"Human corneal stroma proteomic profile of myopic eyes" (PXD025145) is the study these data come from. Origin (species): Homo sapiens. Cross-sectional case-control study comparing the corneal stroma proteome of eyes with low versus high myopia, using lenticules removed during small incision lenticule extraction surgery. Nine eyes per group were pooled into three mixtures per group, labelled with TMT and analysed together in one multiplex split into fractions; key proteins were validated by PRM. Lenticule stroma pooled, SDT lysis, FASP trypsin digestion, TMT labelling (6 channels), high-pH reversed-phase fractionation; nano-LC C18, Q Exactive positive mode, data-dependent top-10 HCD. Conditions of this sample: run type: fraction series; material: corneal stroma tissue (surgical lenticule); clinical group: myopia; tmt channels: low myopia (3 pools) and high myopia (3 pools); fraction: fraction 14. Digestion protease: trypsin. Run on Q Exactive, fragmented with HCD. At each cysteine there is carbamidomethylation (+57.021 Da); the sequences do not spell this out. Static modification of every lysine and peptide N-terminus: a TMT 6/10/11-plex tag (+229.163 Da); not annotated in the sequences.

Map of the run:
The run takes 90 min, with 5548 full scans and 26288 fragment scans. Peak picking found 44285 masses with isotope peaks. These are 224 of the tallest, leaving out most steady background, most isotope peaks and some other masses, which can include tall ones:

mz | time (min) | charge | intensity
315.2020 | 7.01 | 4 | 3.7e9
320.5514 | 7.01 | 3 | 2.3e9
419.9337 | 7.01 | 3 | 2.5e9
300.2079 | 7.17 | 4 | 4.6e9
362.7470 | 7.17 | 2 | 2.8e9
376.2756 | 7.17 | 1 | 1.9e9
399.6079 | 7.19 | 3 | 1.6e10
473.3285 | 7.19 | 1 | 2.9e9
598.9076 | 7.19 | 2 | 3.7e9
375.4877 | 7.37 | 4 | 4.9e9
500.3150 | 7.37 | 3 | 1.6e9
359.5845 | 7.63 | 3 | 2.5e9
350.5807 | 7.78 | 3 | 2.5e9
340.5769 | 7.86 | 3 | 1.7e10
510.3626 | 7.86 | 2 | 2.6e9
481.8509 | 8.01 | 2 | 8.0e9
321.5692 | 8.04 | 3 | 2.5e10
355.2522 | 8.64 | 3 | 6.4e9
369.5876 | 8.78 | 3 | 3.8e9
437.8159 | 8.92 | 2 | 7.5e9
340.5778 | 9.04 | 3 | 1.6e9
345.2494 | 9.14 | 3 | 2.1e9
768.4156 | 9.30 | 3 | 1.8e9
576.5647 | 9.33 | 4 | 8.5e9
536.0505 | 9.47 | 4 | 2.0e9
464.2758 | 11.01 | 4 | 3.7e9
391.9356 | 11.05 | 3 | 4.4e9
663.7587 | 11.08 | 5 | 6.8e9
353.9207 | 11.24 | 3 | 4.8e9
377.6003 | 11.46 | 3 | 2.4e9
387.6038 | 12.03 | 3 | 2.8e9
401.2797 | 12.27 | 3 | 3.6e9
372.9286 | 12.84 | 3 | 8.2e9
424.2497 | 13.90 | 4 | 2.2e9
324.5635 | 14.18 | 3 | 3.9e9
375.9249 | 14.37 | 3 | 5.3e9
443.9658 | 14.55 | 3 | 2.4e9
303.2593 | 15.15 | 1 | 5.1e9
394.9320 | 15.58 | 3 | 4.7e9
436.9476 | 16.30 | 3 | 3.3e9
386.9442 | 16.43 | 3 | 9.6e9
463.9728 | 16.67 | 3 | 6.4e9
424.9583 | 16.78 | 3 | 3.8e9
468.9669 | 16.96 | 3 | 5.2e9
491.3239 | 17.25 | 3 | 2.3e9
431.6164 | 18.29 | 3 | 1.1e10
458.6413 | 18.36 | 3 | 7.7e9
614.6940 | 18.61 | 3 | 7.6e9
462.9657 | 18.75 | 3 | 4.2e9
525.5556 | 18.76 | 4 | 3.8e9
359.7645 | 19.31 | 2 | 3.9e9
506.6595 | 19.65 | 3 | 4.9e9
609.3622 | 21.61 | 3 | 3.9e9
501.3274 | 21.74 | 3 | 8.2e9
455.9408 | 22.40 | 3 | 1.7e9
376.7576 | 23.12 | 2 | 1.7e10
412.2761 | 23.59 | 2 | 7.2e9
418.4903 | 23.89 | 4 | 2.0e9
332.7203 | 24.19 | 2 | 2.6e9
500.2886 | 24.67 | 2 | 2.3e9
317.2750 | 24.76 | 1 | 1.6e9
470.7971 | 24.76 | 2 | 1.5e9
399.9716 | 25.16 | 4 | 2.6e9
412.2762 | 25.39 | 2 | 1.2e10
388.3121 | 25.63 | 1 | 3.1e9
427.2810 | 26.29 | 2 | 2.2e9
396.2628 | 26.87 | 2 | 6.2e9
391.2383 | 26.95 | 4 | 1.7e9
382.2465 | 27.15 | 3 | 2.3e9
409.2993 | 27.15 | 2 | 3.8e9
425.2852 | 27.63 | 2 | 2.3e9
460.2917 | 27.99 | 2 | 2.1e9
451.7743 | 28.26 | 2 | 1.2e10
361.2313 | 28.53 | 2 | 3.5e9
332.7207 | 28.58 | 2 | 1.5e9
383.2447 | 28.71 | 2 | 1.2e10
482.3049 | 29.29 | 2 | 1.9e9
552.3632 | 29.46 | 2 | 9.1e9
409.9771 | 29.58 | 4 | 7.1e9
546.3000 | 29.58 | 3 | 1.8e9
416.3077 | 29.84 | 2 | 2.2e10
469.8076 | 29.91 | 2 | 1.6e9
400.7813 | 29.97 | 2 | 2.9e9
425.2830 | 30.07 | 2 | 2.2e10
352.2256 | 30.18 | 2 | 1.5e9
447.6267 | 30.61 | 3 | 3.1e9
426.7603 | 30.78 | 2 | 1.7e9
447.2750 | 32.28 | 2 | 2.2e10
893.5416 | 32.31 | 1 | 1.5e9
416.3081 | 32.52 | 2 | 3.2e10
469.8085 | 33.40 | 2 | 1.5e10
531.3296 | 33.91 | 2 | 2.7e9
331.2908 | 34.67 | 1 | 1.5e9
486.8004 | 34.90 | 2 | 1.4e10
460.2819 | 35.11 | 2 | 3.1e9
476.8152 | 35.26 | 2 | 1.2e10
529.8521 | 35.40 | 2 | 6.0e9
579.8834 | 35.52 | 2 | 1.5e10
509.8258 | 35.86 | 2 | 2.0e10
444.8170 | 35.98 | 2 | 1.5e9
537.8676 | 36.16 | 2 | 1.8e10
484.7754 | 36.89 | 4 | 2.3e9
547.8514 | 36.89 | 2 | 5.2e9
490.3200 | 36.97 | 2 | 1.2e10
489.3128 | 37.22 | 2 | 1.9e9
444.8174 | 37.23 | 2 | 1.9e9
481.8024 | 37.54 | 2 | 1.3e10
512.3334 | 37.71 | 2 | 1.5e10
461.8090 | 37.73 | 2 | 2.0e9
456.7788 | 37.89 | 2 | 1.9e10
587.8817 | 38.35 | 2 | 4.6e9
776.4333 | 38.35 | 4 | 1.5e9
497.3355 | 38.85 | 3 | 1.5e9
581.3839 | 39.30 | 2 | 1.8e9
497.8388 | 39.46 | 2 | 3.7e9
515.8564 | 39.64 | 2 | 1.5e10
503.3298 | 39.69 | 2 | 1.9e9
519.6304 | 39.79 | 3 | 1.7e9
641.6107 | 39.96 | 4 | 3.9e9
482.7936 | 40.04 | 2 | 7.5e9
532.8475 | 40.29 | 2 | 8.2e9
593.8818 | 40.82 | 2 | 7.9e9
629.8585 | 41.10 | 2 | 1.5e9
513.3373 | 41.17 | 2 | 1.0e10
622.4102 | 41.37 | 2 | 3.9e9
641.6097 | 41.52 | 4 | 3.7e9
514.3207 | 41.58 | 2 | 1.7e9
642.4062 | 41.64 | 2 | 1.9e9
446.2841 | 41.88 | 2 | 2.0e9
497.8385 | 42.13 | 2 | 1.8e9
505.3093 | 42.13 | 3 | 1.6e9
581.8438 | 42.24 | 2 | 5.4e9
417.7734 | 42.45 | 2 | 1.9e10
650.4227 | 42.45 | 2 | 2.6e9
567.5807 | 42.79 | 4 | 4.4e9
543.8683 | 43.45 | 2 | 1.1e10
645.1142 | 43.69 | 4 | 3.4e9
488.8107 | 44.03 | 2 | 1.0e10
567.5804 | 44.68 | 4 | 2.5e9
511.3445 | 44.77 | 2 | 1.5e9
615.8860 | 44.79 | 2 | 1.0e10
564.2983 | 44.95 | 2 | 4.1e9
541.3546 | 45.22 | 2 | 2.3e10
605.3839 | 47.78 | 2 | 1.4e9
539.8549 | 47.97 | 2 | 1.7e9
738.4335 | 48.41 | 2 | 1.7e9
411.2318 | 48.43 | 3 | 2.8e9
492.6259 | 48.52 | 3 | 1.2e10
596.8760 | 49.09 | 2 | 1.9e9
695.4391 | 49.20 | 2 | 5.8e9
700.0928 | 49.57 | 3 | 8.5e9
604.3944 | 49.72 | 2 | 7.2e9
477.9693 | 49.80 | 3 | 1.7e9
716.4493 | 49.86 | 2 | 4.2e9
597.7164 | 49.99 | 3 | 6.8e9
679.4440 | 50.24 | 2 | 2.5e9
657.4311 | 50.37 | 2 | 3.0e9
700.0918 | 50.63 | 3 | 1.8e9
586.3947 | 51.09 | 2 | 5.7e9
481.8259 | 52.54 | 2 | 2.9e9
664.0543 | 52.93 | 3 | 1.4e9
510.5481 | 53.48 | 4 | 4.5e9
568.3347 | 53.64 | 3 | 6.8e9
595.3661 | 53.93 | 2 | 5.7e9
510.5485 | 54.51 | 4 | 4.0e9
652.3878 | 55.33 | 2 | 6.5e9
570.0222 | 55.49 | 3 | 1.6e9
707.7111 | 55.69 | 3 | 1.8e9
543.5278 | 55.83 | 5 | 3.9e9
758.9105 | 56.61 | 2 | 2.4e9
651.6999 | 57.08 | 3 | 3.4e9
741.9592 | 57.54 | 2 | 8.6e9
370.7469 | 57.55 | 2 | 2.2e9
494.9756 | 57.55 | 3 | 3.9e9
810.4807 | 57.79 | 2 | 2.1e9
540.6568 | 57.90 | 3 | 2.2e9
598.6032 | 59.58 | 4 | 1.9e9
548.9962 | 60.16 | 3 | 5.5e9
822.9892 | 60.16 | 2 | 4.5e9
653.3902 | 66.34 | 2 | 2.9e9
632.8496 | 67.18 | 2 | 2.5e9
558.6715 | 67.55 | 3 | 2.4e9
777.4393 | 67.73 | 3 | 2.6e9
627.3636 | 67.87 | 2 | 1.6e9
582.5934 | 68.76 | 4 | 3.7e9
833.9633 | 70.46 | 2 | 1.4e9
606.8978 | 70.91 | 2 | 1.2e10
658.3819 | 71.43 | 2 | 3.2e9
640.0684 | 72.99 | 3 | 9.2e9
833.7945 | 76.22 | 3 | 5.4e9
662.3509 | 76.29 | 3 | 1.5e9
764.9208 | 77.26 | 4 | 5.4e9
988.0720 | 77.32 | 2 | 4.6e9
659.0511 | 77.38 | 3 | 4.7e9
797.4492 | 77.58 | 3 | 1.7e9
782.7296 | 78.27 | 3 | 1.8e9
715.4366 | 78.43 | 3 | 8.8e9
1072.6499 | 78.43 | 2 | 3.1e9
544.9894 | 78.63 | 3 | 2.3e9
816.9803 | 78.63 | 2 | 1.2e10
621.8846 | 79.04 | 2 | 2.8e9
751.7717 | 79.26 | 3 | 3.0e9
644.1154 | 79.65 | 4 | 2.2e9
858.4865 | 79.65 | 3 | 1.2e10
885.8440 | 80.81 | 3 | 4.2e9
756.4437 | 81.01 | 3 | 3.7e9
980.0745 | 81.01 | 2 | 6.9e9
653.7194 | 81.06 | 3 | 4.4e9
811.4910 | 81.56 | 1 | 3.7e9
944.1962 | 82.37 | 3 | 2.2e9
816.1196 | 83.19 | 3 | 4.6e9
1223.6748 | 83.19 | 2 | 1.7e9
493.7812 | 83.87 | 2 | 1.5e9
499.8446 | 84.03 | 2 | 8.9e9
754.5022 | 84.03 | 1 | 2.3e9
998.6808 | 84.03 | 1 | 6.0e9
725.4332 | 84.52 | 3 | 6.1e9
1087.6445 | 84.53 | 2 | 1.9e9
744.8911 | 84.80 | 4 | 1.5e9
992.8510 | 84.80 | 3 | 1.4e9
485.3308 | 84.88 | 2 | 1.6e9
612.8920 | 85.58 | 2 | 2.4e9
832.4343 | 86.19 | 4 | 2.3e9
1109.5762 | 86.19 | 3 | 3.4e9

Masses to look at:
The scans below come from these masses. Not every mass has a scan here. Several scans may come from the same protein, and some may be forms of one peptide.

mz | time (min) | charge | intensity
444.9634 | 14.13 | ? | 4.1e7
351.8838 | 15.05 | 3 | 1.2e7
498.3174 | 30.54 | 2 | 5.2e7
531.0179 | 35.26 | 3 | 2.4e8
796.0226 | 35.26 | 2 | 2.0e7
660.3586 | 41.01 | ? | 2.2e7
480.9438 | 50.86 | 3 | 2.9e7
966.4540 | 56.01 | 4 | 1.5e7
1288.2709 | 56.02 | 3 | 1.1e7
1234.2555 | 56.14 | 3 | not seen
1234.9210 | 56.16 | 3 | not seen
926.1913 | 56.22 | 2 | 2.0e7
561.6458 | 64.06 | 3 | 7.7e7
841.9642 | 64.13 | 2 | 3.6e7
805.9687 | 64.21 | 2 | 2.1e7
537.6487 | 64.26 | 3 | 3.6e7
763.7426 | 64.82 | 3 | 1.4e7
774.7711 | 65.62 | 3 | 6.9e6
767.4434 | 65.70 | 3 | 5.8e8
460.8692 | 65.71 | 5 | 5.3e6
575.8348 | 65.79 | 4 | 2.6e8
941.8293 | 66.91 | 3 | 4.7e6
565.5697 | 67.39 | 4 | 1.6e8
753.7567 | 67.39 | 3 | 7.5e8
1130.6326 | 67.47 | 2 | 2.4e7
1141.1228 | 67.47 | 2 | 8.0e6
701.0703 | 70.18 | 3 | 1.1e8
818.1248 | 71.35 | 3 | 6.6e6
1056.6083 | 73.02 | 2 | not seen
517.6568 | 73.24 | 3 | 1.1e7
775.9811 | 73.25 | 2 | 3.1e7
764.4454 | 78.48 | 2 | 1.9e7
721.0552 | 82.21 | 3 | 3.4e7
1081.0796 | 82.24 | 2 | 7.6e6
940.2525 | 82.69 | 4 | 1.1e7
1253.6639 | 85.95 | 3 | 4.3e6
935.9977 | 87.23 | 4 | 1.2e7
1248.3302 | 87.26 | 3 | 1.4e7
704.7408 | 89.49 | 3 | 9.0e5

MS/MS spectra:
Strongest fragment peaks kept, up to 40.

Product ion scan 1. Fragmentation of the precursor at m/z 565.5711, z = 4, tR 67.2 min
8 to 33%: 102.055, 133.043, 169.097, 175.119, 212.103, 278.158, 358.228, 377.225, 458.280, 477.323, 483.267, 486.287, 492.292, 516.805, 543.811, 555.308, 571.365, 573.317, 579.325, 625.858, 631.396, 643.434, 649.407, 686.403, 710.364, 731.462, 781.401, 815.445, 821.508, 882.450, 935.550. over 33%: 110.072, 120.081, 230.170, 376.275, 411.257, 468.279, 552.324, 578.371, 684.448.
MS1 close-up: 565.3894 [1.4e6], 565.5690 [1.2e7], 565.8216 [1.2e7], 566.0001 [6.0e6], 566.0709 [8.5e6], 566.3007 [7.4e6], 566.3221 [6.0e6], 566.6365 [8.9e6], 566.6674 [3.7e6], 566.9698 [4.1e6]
Candidate: VELLHNPAFCSLATTK
Confidence: 0.99
Source protein: Complement C3 (C3, P01024)
Annotation: Imm-E 102.055, Imm-H 110.072, Imm-F 120.081, Imm-C(cam) 133.043, internal PA 169.097, internal NP 212.103, whole tag 230.170, y1+ 376.275, b5++ 411.257, b2+ 458.280, b6++ 468.279, y2+ 477.323, b7++ 516.805, b8-NH3++ 543.811, b8++ 552.324, b3+ 571.365, y3+ 578.371, b9++ 625.858, y4-H2O+ 631.396, y4+ 649.407, b4+ 684.448, b5+ 821.508, b6+ 935.550
Another precursor seems to contribute: QQSLETAMSFVAR/3 at m/z 566.30, with y1+ 175.119, b2+ 486.287, y4+ 492.292, b3+ 573.317, y5+ 579.325, b4+ 686.403, y6+ 710.364, y7+ 781.401, b5+ 815.445, y8+ 882.450

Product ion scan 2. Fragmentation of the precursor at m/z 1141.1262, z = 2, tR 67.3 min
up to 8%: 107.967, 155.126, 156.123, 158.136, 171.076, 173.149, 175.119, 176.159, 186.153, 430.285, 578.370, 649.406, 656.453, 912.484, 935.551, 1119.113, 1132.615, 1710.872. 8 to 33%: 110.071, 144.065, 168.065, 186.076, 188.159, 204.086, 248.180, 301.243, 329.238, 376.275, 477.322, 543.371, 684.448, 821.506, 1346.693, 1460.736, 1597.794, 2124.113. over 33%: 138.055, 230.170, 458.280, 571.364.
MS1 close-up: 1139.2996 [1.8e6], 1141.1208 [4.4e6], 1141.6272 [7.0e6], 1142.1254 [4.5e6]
Candidate: unidentified

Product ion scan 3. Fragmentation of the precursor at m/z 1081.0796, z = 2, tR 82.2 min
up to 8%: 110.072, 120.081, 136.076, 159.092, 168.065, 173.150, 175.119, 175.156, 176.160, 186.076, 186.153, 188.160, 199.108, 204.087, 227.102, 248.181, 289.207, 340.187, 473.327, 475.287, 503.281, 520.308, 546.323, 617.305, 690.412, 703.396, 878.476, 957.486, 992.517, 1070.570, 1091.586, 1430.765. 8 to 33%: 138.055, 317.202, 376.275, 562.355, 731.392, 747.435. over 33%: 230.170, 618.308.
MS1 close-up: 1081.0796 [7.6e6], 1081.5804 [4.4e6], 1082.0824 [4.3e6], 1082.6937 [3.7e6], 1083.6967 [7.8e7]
Candidate: SWDIPELVNMGQWK
Confidence: 0.99
Source protein: Complement C3 (C3, P01024)
Annotation: Imm-W 159.092, internal PE-CO 199.108, internal PE 227.102, whole tag 230.170, a1+ 289.207, b1+ 317.202, internal IPE 340.187, y1+ 376.275, a2+ 475.287, b2+ 503.281, y2+ 562.355, b3+ 618.308, y3+ 690.412, a4+ 703.396, b4+ 731.392, y4+ 747.435, y5+ 878.476, b6+ 957.486, y6+ 992.517, b7+ 1070.570, y7+ 1091.586, y10+ 1430.765

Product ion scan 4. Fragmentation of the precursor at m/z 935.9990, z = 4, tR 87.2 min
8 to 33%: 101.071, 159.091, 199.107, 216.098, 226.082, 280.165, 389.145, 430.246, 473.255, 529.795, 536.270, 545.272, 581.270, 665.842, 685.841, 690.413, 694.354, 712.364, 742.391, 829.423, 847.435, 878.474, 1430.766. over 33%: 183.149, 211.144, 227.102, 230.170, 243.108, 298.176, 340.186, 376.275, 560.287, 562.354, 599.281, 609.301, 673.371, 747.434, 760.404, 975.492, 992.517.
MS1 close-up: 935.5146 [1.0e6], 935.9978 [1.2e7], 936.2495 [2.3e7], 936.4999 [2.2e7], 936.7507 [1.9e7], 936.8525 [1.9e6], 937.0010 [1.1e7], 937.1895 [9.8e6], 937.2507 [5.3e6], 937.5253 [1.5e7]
Compared with scan 3, this peptide measures about 1579.82 Da heavier. Shared peaks include scan 3's y1+, y2+, y3+, y4+, y5+, y6+ and y10+.
Candidate: QDSLSSQNQLGVLPLSWDIPELVNMGQWK
Confidence: 0.90
Source protein: Complement C3 (C3, P01024)
Annotation: Imm-Q 101.071, Imm-W 159.091, internal LP-CO 183.149, internal PE-CO 199.107, internal LP 211.144, internal SQ 216.098, internal PE 227.102, whole tag 230.170, internal QN 243.108, internal PLS-H2O 280.165, internal PLS 298.176, internal IPE 340.186, y1+ 376.275, internal SWD 389.145, b2+ 473.255, b3+ 560.287, y2+ 562.354, internal PLSWD 599.281, b4+ 673.371, y3+ 690.413, internal PLSWDI 712.364, b5-H2O+ 742.391, y4+ 747.434, b5+ 760.404, b6-H2O+ 829.423, b6+ 847.435, y5+ 878.474, b7+ 975.492, y6+ 992.517, y10+ 1430.766

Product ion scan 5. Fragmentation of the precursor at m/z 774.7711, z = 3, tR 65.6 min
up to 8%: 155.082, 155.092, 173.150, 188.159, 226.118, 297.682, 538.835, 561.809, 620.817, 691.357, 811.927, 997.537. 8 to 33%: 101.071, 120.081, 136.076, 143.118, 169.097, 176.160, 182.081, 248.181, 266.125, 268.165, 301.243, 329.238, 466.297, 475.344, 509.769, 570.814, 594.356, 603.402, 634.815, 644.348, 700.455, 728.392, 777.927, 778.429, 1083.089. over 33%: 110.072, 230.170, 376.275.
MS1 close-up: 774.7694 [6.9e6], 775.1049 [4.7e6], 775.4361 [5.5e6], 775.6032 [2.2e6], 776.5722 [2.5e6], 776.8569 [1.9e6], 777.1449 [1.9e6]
Candidate: VHQYFNVELIQPGAVK, carrying a sodium ion in place of a proton (+21.982 Da) at an undetermined site
Confidence: 0.90
Source protein: Complement C3 (C3, P01024)
Annotation: Imm-Q 101.071, Imm-H 110.072, Imm-F 120.081, Imm-Y 136.076, internal PG 155.082, internal QP 226.118, whole tag 230.170, internal HQ 266.125, b3++ 297.682, a1+ 301.243, b1+ 329.238, y1+ 376.275, b2+ 466.297, y2+ 475.344, b6++ 509.769, b3+ 594.356, y4+ 603.402, b8++ 634.815, b9++ 691.357, y5+ 700.455, b11++ 811.927, y15++ 997.537

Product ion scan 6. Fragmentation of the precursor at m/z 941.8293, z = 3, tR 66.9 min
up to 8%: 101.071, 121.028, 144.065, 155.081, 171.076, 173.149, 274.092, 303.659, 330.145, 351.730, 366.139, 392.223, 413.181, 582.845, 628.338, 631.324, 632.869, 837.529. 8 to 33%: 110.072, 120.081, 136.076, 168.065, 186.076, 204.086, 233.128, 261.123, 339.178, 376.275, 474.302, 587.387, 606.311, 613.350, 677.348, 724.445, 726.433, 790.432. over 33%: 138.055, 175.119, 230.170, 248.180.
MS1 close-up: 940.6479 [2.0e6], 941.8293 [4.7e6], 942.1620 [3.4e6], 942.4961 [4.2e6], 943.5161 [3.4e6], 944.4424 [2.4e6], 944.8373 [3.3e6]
Candidate: TM[+15.9949]QALPYSTVGNSNNYLHLSVLR
Confidence: 0.90
Source protein: Complement C3 (C3, P01024)
Annotation: Imm-Q 101.071, Imm-H 110.072, Imm-Y 136.076, y1+ 175.119, whole tag 230.170, y4+ 474.302, y5+ 587.387, b3+ 606.311, b4-CH4SO+ 613.350, b4+ 677.348, y6+ 724.445, b5-CH4SO+ 726.433, b5+ 790.432, y7+ 837.529

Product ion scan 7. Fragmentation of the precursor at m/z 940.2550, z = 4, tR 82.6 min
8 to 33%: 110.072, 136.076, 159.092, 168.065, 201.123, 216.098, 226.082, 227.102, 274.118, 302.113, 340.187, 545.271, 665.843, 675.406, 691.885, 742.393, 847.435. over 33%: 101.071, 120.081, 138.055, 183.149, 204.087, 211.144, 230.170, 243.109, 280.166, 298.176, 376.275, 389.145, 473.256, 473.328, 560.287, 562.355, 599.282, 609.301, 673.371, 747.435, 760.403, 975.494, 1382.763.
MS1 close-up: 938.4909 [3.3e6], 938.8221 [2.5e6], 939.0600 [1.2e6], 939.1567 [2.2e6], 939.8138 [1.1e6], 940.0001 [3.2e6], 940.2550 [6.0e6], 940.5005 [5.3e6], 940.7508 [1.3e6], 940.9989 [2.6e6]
Candidate: QDSLSSQNQLGVLPLSWDIPELVNM[+15.9949]GQWK with an M+1 precursor
Confidence: 0.60
Other candidates: QDSLSSQNQLGVLP[+15.9949]LSWDIPELVNMGQWK with an M+1 precursor [0.10]; QDSLSSQNQLGVLPLSWDIP[+15.9949]ELVNMGQWK with an M+1 precursor [0.10]
These differ only in where the modification sits.
Source protein: Complement C3 (C3, P01024), if the peptide is right
Annotation (first sequence): Imm-Q 101.071, Imm-W 159.092, whole tag 230.170, internal PLS-H2O 280.166, internal PLS 298.176, internal IPE 340.187, y1+ 376.275, internal SWD 389.145, b2+ 473.256, b3+ 560.287, y2+ 562.355, internal PLSWD 599.282, b4+ 673.371, b5-H2O+ 742.393, y4+ 747.435, b5+ 760.403, b6+ 847.435, b7+ 975.494, y10-CH4SO+ 1382.763

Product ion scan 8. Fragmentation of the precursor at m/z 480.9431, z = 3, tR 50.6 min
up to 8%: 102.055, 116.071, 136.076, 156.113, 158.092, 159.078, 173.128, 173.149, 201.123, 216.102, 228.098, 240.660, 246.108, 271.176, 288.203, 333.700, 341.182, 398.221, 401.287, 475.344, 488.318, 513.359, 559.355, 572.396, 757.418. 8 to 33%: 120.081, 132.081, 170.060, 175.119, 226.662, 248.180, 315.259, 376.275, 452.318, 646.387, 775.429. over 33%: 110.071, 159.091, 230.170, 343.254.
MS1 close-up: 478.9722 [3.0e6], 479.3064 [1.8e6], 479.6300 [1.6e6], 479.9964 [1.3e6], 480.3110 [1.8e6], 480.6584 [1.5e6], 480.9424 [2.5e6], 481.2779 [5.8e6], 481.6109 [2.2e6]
Candidate: IHWESASLLR
Confidence: 0.99
Source protein: Complement C3 (C3, P01024)
Annotation: Imm-E 102.055, Imm-H 110.071, y1-NH3+ 158.092, internal SA 159.078, Imm-W 159.091, internal SL-CO 173.128, y1+ 175.119, internal SL 201.123, internal SAS-H2O 228.098, whole tag 230.170, b2++ 240.660, internal SAS 246.108, y2-NH3+ 271.176, y2+ 288.203, a1+ 315.259, b3++ 333.700, b1+ 343.254, b4++ 398.221, y3+ 401.287, a2+ 452.318, y4+ 488.318, y5+ 559.355, y6+ 646.387, y7-H2O+ 757.418, y7+ 775.429

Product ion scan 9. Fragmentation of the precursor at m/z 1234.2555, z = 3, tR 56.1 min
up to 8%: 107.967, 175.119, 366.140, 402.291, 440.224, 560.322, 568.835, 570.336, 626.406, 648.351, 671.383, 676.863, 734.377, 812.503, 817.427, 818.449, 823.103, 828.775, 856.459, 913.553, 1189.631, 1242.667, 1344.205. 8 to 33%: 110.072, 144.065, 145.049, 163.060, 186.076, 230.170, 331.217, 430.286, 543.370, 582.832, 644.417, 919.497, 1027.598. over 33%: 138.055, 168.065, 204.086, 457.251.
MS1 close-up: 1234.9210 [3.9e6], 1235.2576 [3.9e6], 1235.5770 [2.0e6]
Candidate: TVLTPATNHMGN[+1216.4229]VTFTIPANR
Confidence: 0.90
Source protein: Complement C3 (C3, P01024)
Annotation: Imm-H 110.072, oxonium HexNAc fragment 138.055, oxonium HexNAc fragment 144.065, oxonium HexNAc-2H2O 168.065, y1+ 175.119, oxonium HexNAc-H2O 186.076, oxonium HexNAc 204.086, whole tag 230.170, b1+ 331.217, oxonium HexHexNAc 366.140, a2+ 402.291, b2+ 430.286, y4-NH3+ 440.224, y4+ 457.251, b3+ 543.370, y5+ 570.336, b9++ 582.832, b4-H2O+ 626.406, b4+ 644.417, b10++ 648.351, y6+ 671.383, b11++ 676.863, b6+ 812.503, y7+ 818.449, Y0+++ 828.775, b7+ 913.553, y8+ 919.497, b8+ 1027.598, y11+ 1189.631, Y0++ 1242.667, Y1++ 1344.205

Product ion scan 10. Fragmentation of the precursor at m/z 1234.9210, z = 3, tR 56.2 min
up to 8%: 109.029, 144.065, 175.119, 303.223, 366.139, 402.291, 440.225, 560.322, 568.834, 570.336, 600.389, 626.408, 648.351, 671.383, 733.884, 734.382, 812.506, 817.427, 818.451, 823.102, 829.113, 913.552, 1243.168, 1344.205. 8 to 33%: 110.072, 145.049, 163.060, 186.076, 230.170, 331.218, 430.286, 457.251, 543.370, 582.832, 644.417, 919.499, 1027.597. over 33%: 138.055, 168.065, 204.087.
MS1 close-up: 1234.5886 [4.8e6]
Candidate: unidentified

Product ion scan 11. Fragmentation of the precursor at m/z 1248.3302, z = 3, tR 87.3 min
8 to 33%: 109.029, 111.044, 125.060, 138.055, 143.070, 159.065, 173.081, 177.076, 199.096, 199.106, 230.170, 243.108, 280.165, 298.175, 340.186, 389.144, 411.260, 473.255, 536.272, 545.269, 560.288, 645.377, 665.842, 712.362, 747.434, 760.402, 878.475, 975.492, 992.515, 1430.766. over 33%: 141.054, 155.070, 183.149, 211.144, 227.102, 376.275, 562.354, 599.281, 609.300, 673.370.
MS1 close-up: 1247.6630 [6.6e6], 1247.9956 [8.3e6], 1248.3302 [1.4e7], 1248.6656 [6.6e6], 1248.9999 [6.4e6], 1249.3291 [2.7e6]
Candidate: QDSLSSQNQLGVLPLSWDIPELVNMGQWK with an M+2 precursor
Confidence: 0.90
Source protein: Complement C3 (C3, P01024)
Annotation: whole tag 230.170, internal PLS-H2O 280.165, internal PLS 298.175, internal IPE 340.186, y1+ 376.275, internal SWD 389.144, internal LPLS 411.260, b2+ 473.255, b3+ 560.288, y2+ 562.354, internal PLSWD 599.281, a4+ 645.377, b4+ 673.370, internal PLSWDI 712.362, y4+ 747.434, b5+ 760.402, y5+ 878.475, b7+ 975.492, y6+ 992.515, y10+ 1430.766

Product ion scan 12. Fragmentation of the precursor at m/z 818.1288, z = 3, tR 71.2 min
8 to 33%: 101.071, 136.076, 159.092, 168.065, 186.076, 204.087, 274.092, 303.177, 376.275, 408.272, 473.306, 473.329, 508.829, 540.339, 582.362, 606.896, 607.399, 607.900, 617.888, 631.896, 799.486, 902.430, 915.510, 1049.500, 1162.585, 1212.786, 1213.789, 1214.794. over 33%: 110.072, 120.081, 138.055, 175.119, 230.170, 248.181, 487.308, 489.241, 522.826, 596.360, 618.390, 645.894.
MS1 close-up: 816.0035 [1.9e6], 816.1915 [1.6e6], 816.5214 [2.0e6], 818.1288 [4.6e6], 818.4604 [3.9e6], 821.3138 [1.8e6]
Candidate: KVEGTAFVIFGIQDGEQR
Confidence: 0.99
Source protein: Complement C3 (C3, P01024)
Annotation: Imm-Q 101.071, Imm-F 120.081, y1+ 175.119, whole tag 230.170, y2+ 303.177, b3++ 408.272, b5++ 487.308, y4+ 489.241, b6++ 522.826, b7++ 596.360, b8++ 645.894, y8+ 902.430, y9+ 1049.500, y10+ 1162.585

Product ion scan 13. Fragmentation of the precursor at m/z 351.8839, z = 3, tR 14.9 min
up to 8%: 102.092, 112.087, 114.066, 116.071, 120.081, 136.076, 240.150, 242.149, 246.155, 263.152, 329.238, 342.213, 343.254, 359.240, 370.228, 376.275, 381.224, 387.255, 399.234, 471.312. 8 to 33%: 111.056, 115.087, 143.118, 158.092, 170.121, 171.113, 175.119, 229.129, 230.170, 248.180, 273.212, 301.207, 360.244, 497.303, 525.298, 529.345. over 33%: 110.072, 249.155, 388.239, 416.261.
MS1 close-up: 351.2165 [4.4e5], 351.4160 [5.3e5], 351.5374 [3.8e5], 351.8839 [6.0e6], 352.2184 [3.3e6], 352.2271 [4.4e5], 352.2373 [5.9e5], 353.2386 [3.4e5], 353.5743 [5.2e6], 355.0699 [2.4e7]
Candidate: ASHLGLAR
Confidence: 0.99
Source protein: Complement C3 (C3, P01024)
Annotation: Imm-H 110.072, Imm-R-NH3 112.087, internal LG-CO 143.118, y1-NH3+ 158.092, internal LG 171.113, y1+ 175.119, y2-NH3+ 229.129, whole tag 230.170, internal GLA 242.149, y2+ 246.155, b3++ 263.152, a1+ 273.212, b1+ 301.207, y3-NH3+ 342.213, y3+ 359.240, a2+ 360.244, b2-H2O+ 370.228, b2+ 388.239, y4-NH3+ 399.234, y4+ 416.261, a3+ 497.303, b3+ 525.298, y5+ 529.345

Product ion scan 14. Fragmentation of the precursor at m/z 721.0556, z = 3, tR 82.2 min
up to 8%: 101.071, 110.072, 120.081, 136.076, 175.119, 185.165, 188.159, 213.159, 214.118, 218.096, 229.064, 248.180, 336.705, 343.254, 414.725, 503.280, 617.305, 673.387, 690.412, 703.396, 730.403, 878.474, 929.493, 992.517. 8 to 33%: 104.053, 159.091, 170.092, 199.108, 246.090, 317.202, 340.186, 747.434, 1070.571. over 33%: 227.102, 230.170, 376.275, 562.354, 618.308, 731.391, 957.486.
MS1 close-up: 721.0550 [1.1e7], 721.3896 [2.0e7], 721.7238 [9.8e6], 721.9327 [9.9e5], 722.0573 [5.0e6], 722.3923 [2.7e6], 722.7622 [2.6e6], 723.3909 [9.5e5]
Same neutral mass as scan 3, in a different charge state and at about the same time. The peaks in common include scan 3's b6+, b7+, y1+, y2+, y3+, y4+, y5+ and y6+.
Candidate: SWDIPELVNMGQWK
Confidence: 0.99
Source protein: Complement C3 (C3, P01024)
Annotation: Imm-Q 101.071, Imm-M 104.053, Imm-W 159.091, internal LV-CO 185.165, internal PE-CO 199.108, internal LV 213.159, internal VN 214.118, internal NM-CO 218.096, internal PE 227.102, whole tag 230.170, internal NM 246.090, b1+ 317.202, internal IPE 340.186, y1+ 376.275, b2+ 503.280, y2+ 562.354, b3+ 618.308, y3-NH3+ 673.387, y3+ 690.412, a4+ 703.396, y4-NH3+ 730.403, b4+ 731.391, y4+ 747.434, y5+ 878.474, a6+ 929.493, b6+ 957.486, y6+ 992.517, b7+ 1070.571

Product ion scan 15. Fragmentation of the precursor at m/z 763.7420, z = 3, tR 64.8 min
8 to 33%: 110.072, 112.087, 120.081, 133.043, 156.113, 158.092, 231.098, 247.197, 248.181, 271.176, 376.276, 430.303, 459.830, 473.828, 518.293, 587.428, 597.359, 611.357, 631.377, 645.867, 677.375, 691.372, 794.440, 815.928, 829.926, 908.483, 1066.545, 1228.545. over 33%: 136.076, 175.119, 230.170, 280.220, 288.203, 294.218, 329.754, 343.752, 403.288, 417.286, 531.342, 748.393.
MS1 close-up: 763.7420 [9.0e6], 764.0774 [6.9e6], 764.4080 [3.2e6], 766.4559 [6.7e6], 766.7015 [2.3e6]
Candidate: KVFLDCCNYITELR
Confidence: 0.99
Source protein: Complement C3 (C3, P01024)
Annotation: Imm-R-NH3 112.087, Imm-F 120.081, Imm-C(cam) 133.043, Imm-Y 136.076, y1-NH3+ 158.092, y1+ 175.119, whole tag 230.170, internal TE 231.098, y2-NH3+ 271.176, y2+ 288.203, b1++ 294.218, b2++ 343.752, b3++ 417.286, b4++ 473.828, y4+ 518.293, b5++ 531.342, b1+ 587.428, b6++ 611.357, y5+ 631.377, b7++ 691.372, b8++ 748.393, y6+ 794.440, b9++ 829.926, y7+ 908.483, y9+ 1228.545

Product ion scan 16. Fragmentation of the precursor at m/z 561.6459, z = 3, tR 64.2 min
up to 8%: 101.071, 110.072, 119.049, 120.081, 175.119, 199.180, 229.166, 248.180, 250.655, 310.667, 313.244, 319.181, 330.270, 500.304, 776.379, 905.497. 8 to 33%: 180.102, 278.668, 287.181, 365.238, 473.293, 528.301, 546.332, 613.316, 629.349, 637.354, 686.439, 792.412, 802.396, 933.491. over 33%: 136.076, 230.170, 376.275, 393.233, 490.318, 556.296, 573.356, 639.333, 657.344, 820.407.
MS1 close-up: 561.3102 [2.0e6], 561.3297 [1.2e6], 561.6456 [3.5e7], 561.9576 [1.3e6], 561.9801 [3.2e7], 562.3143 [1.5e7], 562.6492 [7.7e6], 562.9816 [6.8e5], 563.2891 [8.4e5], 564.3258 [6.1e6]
Candidate: YYTYLIM[+15.9949]NK
Confidence: 0.99
Source protein: Complement C3 (C3, P01024)
Annotation: Imm-Y 136.076, whole tag 230.170, y3-CH4SO++ 287.181, y3-NH3++ 310.667, y3++ 319.181, a1+ 365.238, y1+ 376.275, b1+ 393.233, y2-NH3+ 473.293, y2+ 490.318, a2+ 528.301, b2+ 556.296, y3-CH4SO+ 573.356, a3+ 629.349, y3+ 637.354, b3-H2O+ 639.333, b3+ 657.344, y4-CH4SO+ 686.439, a4+ 792.412, b4-H2O+ 802.396, b4+ 820.407, a5+ 905.497, b5+ 933.491

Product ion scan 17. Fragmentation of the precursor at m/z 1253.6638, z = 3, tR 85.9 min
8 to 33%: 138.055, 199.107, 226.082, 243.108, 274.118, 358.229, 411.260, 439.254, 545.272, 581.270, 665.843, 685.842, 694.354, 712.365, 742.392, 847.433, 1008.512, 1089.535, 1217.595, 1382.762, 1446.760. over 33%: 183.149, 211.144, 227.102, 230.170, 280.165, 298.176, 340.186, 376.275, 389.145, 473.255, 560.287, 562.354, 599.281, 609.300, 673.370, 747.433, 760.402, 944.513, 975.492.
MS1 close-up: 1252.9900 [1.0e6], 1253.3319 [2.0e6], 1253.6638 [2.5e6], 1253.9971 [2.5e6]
Candidate: QDSLSSQNQLGVLPLSWDIPELVNM[+15.9949]GQWK with an M+2 precursor
Confidence: 0.98
Source protein: Complement C3 (C3, P01024)
Annotation: whole tag 230.170, internal PLS-H2O 280.165, internal PLS 298.176, internal IPE 340.186, b1+ 358.229, y1+ 376.275, internal SWD 389.145, internal LPLS 411.260, internal PELV 439.254, b2+ 473.255, b3+ 560.287, y2+ 562.354, internal PLSWD 599.281, b4+ 673.370, internal PLSWDI 712.365, b5-H2O+ 742.392, y4+ 747.433, b5+ 760.402, b6+ 847.433, y6-CH4SO+ 944.513, b7+ 975.492, y6+ 1008.512, b8+ 1089.535, b9+ 1217.595, y10-CH4SO+ 1382.762, y10+ 1446.760

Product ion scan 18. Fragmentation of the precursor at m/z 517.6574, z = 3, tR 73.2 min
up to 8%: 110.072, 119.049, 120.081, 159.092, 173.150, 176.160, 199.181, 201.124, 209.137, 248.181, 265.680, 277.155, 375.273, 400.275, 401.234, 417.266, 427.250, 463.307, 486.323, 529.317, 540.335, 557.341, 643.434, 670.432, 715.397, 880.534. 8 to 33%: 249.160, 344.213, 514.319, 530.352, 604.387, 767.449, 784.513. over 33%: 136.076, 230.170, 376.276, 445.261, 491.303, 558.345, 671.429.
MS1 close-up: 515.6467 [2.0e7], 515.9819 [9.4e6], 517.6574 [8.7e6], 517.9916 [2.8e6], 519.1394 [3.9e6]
Candidate: NTLIIYLDK
Confidence: 0.99
Source protein: Complement C3 (C3, P01024)
Annotation: Imm-Y 136.076, whole tag 230.170, internal IY-CO 249.160, internal IY 277.155, b1+ 344.213, y1+ 376.276, a2+ 417.266, b2-H2O+ 427.250, b2+ 445.261, y2+ 491.303, a3+ 530.352, b3-H2O+ 540.335, b3+ 558.345, y3+ 604.387, a4+ 643.434, b4+ 671.429, y4+ 767.449, b5+ 784.513, y5+ 880.534

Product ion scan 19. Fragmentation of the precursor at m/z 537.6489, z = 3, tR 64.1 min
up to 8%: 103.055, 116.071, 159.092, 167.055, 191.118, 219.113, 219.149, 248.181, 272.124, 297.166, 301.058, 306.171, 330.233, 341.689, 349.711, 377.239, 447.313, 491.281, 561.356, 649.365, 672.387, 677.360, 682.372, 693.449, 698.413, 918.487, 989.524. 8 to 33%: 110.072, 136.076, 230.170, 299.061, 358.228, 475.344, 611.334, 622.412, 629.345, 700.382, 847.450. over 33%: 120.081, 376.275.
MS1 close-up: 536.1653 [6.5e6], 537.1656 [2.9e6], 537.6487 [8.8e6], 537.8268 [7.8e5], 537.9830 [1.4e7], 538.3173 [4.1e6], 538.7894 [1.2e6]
Candidate: QPSSAFAAFVK
Confidence: 0.99
Source protein: Complement C3 (C3, P01024)
Annotation: Imm-F 120.081, internal AF-CO 191.118, internal AF 219.113, whole tag 230.170, internal PSS 272.124, a1+ 330.233, b1+ 358.228, y1+ 376.275, y2+ 475.344, b4-H2O+ 611.334, y3+ 622.412, b4+ 629.345, a5+ 672.387, b5-H2O+ 682.372, y4+ 693.449, b5+ 700.382, b6+ 847.450, b7+ 918.487, b8+ 989.524

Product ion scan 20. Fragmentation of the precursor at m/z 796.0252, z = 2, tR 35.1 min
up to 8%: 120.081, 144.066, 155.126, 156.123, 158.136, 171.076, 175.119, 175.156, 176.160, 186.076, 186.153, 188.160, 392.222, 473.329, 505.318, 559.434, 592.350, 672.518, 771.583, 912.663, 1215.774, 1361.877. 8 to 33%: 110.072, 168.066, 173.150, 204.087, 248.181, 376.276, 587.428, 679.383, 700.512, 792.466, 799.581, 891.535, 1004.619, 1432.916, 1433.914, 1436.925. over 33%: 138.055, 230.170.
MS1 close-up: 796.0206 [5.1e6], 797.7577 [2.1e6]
Candidate: KLVLSSEK
Confidence: 0.99
Source protein: Complement C3 (C3, P01024) (or a close relative)
Annotation: whole tag 230.170, y1+ 376.276, y2+ 505.318, a1+ 559.434, b1+ 587.428, y3+ 592.350, a2+ 672.518, y4+ 679.383, b2+ 700.512, a3+ 771.583, y5+ 792.466, b3+ 799.581, y6+ 891.535, b4+ 912.663, y7+ 1004.619, b7+ 1215.774

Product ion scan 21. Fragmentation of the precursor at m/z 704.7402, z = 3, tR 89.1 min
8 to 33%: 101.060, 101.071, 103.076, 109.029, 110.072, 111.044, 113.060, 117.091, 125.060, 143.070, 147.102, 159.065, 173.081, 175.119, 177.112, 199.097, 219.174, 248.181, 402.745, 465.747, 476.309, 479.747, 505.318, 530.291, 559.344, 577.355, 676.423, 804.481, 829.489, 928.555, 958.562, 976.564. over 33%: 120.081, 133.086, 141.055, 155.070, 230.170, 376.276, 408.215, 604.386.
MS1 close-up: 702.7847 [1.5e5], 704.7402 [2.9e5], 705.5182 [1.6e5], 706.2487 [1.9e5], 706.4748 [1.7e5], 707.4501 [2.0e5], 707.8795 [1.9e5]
Candidate: FVTVQATFGTQVVEK
Confidence: 0.99
Source protein: Complement C3 (C3, P01024)
Annotation: Imm-Q 101.071, Imm-F 120.081, whole tag 230.170, y1+ 376.276, b2+ 476.309, y2+ 505.318, b3-H2O+ 559.344, b3+ 577.355, y3+ 604.386, b4+ 676.423, b5+ 804.481, b7-H2O+ 958.562, b7+ 976.564

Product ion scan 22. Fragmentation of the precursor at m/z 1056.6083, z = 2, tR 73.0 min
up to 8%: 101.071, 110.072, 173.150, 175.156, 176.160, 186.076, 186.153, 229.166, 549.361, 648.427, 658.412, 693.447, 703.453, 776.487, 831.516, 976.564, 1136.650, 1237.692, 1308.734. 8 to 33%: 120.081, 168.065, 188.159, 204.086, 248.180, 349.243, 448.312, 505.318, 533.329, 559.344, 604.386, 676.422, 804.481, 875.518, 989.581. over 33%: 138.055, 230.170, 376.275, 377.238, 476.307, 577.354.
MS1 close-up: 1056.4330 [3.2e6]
Same neutral mass as scan 21, at another charge, but 16 min earlier. Shared peaks include that scan's b2+, b3+, b4+, b5+, b7+, y1+, y2+ and y3+.
Candidate: FVTVQATFGTQVVEK
Confidence: 0.99
Source protein: Complement C3 (C3, P01024)
Annotation: Imm-Q 101.071, Imm-F 120.081, whole tag 230.170, a1+ 349.243, y1+ 376.275, b1+ 377.238, a2+ 448.312, b2+ 476.307, y2+ 505.318, a3+ 549.361, b3-H2O+ 559.344, b3+ 577.354, y3+ 604.386, a4+ 648.427, b4-H2O+ 658.412, b4+ 676.422, y4+ 703.453, a5+ 776.487, b5+ 804.481, y5+ 831.516, b6+ 875.518, b7+ 976.564, y7+ 989.581, y8+ 1136.650, y9+ 1237.692, y10+ 1308.734

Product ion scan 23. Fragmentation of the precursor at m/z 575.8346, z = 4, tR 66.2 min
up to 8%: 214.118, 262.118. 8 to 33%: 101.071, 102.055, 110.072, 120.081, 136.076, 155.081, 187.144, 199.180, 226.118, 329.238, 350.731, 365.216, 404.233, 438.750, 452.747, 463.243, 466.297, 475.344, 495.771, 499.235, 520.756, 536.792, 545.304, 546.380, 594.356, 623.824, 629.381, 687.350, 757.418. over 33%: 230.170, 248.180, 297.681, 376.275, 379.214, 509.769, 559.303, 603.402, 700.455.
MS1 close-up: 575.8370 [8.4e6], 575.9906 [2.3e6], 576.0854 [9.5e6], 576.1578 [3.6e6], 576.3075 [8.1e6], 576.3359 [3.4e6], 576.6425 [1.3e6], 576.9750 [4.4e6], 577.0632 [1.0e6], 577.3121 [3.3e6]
Relative to scan 5, this peptide measures about 21.98 Da lighter. Recurring here: that scan's b2+, b3+, b3++, b6++, y1+, y2+, y4+ and y5+. Moved by the same mass, divided by the ion's charge: that scan's b8++ to 623.824.
Candidate: VHQYFNVELIQPGAVK
Confidence: 0.99
Source protein: Complement C3 (C3, P01024)
Annotation: Imm-Q 101.071, Imm-E 102.055, Imm-H 110.072, Imm-F 120.081, Imm-Y 136.076, internal PG 155.081, internal NV 214.118, internal QP 226.118, whole tag 230.170, internal FN 262.118, b3++ 297.681, b1+ 329.238, y5++ 350.731, y1+ 376.275, b4++ 379.214, b5++ 452.747, b2+ 466.297, y2+ 475.344, b6++ 509.769, y3+ 546.380, b7++ 559.303, b3+ 594.356, y4+ 603.402, b8++ 623.824, y5+ 700.455, b4+ 757.418

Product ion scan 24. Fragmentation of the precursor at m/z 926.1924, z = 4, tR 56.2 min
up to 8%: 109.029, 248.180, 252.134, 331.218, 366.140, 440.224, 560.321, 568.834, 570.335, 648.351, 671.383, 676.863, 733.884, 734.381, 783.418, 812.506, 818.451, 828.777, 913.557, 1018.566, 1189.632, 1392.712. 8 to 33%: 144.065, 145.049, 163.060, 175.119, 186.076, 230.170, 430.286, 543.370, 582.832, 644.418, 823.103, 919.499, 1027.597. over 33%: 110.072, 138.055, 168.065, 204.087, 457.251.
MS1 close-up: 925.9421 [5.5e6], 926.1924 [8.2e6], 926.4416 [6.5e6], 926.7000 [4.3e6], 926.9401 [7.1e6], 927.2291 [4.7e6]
Candidate: unidentified

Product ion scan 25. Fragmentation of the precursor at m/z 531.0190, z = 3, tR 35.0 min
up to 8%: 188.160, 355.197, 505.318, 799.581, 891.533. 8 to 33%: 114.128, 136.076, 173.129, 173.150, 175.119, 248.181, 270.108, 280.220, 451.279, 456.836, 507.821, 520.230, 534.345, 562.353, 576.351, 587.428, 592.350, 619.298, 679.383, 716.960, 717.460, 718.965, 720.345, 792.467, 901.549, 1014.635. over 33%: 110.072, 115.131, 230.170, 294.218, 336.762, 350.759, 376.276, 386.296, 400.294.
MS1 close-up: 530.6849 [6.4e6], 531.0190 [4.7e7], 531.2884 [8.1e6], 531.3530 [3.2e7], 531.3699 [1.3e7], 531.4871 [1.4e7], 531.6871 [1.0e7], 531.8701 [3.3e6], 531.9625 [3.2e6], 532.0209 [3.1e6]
The same neutral mass as scan 20, at another charge and at about the same time. Shared peaks include scan 20's b1+, b3+, y1+, y2+, y3+, y4+, y5+ and y6+.
Candidate: KLVLSSEK
Confidence: 0.99
Source protein: Complement C3 (C3, P01024) (or a close relative)
Annotation: whole tag 230.170, b1++ 294.218, b2++ 350.759, y1+ 376.276, b3++ 400.294, b4++ 456.836, y2+ 505.318, b1+ 587.428, y3+ 592.350, y4+ 679.383, y5+ 792.467, b3+ 799.581, y6+ 891.533

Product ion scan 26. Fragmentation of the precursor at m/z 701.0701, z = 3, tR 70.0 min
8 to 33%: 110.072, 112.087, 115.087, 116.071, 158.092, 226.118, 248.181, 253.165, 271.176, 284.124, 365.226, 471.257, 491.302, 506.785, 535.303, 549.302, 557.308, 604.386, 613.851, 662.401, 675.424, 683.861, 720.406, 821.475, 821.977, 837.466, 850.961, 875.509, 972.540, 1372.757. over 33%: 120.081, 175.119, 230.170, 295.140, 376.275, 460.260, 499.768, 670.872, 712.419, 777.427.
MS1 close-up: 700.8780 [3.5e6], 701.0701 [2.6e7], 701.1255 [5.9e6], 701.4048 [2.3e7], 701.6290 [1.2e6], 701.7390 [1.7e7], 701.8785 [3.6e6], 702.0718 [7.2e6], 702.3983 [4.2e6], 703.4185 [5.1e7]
Candidate: TELRPGETLNVNFLLR
Confidence: 0.99
Source protein: Complement C3 (C3, P01024)
Annotation: Imm-R-NH3 112.087, Imm-F 120.081, y1-NH3+ 158.092, y1+ 175.119, whole tag 230.170, y2-NH3+ 271.176, internal PGE 284.124, b4++ 365.226, b2+ 460.260, b7++ 506.785, b8++ 557.308, b9++ 613.851, y5+ 662.401, b10++ 670.872, b4-NH3+ 712.419, b11++ 720.406, b12++ 777.427, y14++ 821.475, y14++ isotope 821.977, b13++ 850.961, y7+ 875.509, y12+ 1372.757

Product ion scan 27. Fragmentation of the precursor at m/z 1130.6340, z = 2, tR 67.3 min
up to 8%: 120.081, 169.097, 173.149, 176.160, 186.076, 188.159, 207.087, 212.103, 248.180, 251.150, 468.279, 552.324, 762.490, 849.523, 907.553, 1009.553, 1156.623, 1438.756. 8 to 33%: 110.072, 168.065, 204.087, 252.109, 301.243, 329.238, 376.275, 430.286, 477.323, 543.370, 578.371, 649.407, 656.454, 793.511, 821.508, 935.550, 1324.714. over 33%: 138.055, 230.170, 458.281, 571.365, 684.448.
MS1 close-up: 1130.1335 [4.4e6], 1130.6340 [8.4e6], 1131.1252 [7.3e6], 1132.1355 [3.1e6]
Candidate: VELLHNPAFCSLATTK with an M+1 precursor
Confidence: 0.99
Source protein: Complement C3 (C3, P01024)
Annotation: Imm-H 110.072, Imm-F 120.081, internal PA 169.097, internal NP 212.103, whole tag 230.170, internal LH 251.150, internal HN 252.109, a1+ 301.243, b1+ 329.238, y1+ 376.275, a2+ 430.286, b2+ 458.281, y2+ 477.323, a3+ 543.370, b8++ 552.324, b3+ 571.365, y3+ 578.371, y4+ 649.407, a4+ 656.454, b4+ 684.448, y5+ 762.490, a5+ 793.511, b5+ 821.508, y6+ 849.523, a6+ 907.553, b6+ 935.550, y7+ 1009.553, y8+ 1156.623, y10+ 1324.714, y11+ 1438.756

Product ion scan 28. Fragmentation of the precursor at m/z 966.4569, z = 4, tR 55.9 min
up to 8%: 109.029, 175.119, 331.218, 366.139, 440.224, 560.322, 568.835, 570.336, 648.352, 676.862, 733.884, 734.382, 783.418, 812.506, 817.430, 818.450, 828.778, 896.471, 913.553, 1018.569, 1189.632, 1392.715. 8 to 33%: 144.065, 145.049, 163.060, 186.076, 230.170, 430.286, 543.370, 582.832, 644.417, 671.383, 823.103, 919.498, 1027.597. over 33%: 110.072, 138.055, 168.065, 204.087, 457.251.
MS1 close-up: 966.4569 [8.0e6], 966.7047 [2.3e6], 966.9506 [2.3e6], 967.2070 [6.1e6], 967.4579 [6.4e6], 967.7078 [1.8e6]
Candidate: TVLTPATNHMGN[+1378.4757]VTFTIPANR
Confidence: 0.90
Source protein: Complement C3 (C3, P01024)
Annotation: Imm-H 110.072, oxonium HexNAc fragment 138.055, oxonium HexNAc fragment 144.065, oxonium HexNAc-2H2O 168.065, y1+ 175.119, oxonium HexNAc-H2O 186.076, oxonium HexNAc 204.087, whole tag 230.170, b1+ 331.218, oxonium HexHexNAc 366.139, b2+ 430.286, y4-NH3+ 440.224, y4+ 457.251, b3+ 543.370, y5+ 570.336, b9++ 582.832, b4+ 644.417, b10++ 648.352, y6+ 671.383, b11++ 676.862, b12++ 733.884, b12++ isotope 734.382, b13++ 783.418, b6+ 812.506, y7+ 818.450, Y0+++ 828.778, Y1+++ 896.471, b7+ 913.553, y8+ 919.498, y9+ 1018.569, b8+ 1027.597, y11+ 1189.632

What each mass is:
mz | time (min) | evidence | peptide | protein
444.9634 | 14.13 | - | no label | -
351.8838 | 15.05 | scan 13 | ASHLGLAR | C3
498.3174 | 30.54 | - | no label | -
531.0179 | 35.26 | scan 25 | KLVLSSEK | C3 (or a close relative)
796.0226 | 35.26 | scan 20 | KLVLSSEK | C3 (or a close relative)
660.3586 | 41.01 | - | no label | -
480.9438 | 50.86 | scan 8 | IHWESASLLR | C3
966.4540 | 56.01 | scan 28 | TVLTPATNHMGN[+1378.4757]VTFTIPANR | C3
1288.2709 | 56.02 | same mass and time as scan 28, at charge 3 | TVLTPATNHMGN[+1378.4757]VTFTIPANR | C3
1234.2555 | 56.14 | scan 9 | TVLTPATNHMGN[+1216.4229]VTFTIPANR | C3
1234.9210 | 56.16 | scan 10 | no label | -
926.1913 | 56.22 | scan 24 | no label | -
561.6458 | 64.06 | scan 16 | YYTYLIM[+15.9949]NK | C3
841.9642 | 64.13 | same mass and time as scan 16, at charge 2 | YYTYLIM[+15.9949]NK | C3
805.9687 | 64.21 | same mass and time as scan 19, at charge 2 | QPSSAFAAFVK | C3
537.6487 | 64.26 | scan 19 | QPSSAFAAFVK | C3
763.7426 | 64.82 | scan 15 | KVFLDCCNYITELR | C3
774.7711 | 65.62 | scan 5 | VHQYFNVELIQPGAVK plus a sodium ion in place of a proton (+21.982 Da), site not determined | C3
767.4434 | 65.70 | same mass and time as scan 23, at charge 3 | VHQYFNVELIQPGAVK | C3
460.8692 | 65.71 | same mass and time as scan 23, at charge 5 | VHQYFNVELIQPGAVK | C3
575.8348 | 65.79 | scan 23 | VHQYFNVELIQPGAVK | C3
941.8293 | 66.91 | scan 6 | TM[+15.9949]QALPYSTVGNSNNYLHLSVLR | C3
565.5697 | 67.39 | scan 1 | VELLHNPAFCSLATTK | C3
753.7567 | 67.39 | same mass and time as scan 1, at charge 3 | VELLHNPAFCSLATTK | C3
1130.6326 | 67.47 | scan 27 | VELLHNPAFCSLATTK with an M+1 precursor | C3
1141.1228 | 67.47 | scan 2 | no label | -
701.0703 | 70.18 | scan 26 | TELRPGETLNVNFLLR | C3
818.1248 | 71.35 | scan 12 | KVEGTAFVIFGIQDGEQR | C3
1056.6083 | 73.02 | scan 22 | FVTVQATFGTQVVEK | C3
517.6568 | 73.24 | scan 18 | NTLIIYLDK | C3
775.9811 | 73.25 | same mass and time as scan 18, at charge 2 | NTLIIYLDK | C3
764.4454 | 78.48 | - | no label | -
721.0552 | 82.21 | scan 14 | SWDIPELVNMGQWK | C3
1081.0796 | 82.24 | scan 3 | SWDIPELVNMGQWK | C3
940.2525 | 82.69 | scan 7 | QDSLSSQNQLGVLPLSWDIPELVNM[+15.9949]GQWK with an M+1 precursor (uncertain) | C3, if the peptide is right
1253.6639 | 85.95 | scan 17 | QDSLSSQNQLGVLPLSWDIPELVNM[+15.9949]GQWK with an M+2 precursor | C3
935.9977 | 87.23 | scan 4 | QDSLSSQNQLGVLPLSWDIPELVNMGQWK | C3
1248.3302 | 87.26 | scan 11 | QDSLSSQNQLGVLPLSWDIPELVNMGQWK with an M+2 precursor | C3
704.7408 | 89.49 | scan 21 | FVTVQATFGTQVVEK | C3

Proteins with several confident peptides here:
- Scans 1, 3, 4, 5, 6, 8, 9, 11, 12, 13, 14, 15, 16, 17, 18, 19, 20, 21, 22, 23, 25, 26, 27 and 28: 16 peptides of Complement C3 (C3, P01024). These scans cover residues 66-94, 105-119, 177-205, 264-281, 440-478, 489-497, 722-735, 741-748, 864-879, 1061-1071, 1311-1320, 1442-1450 and 1463-1478 of its 1663 residues. 1 of the peptides could also come from a close relative. Scan 7 may belong here too.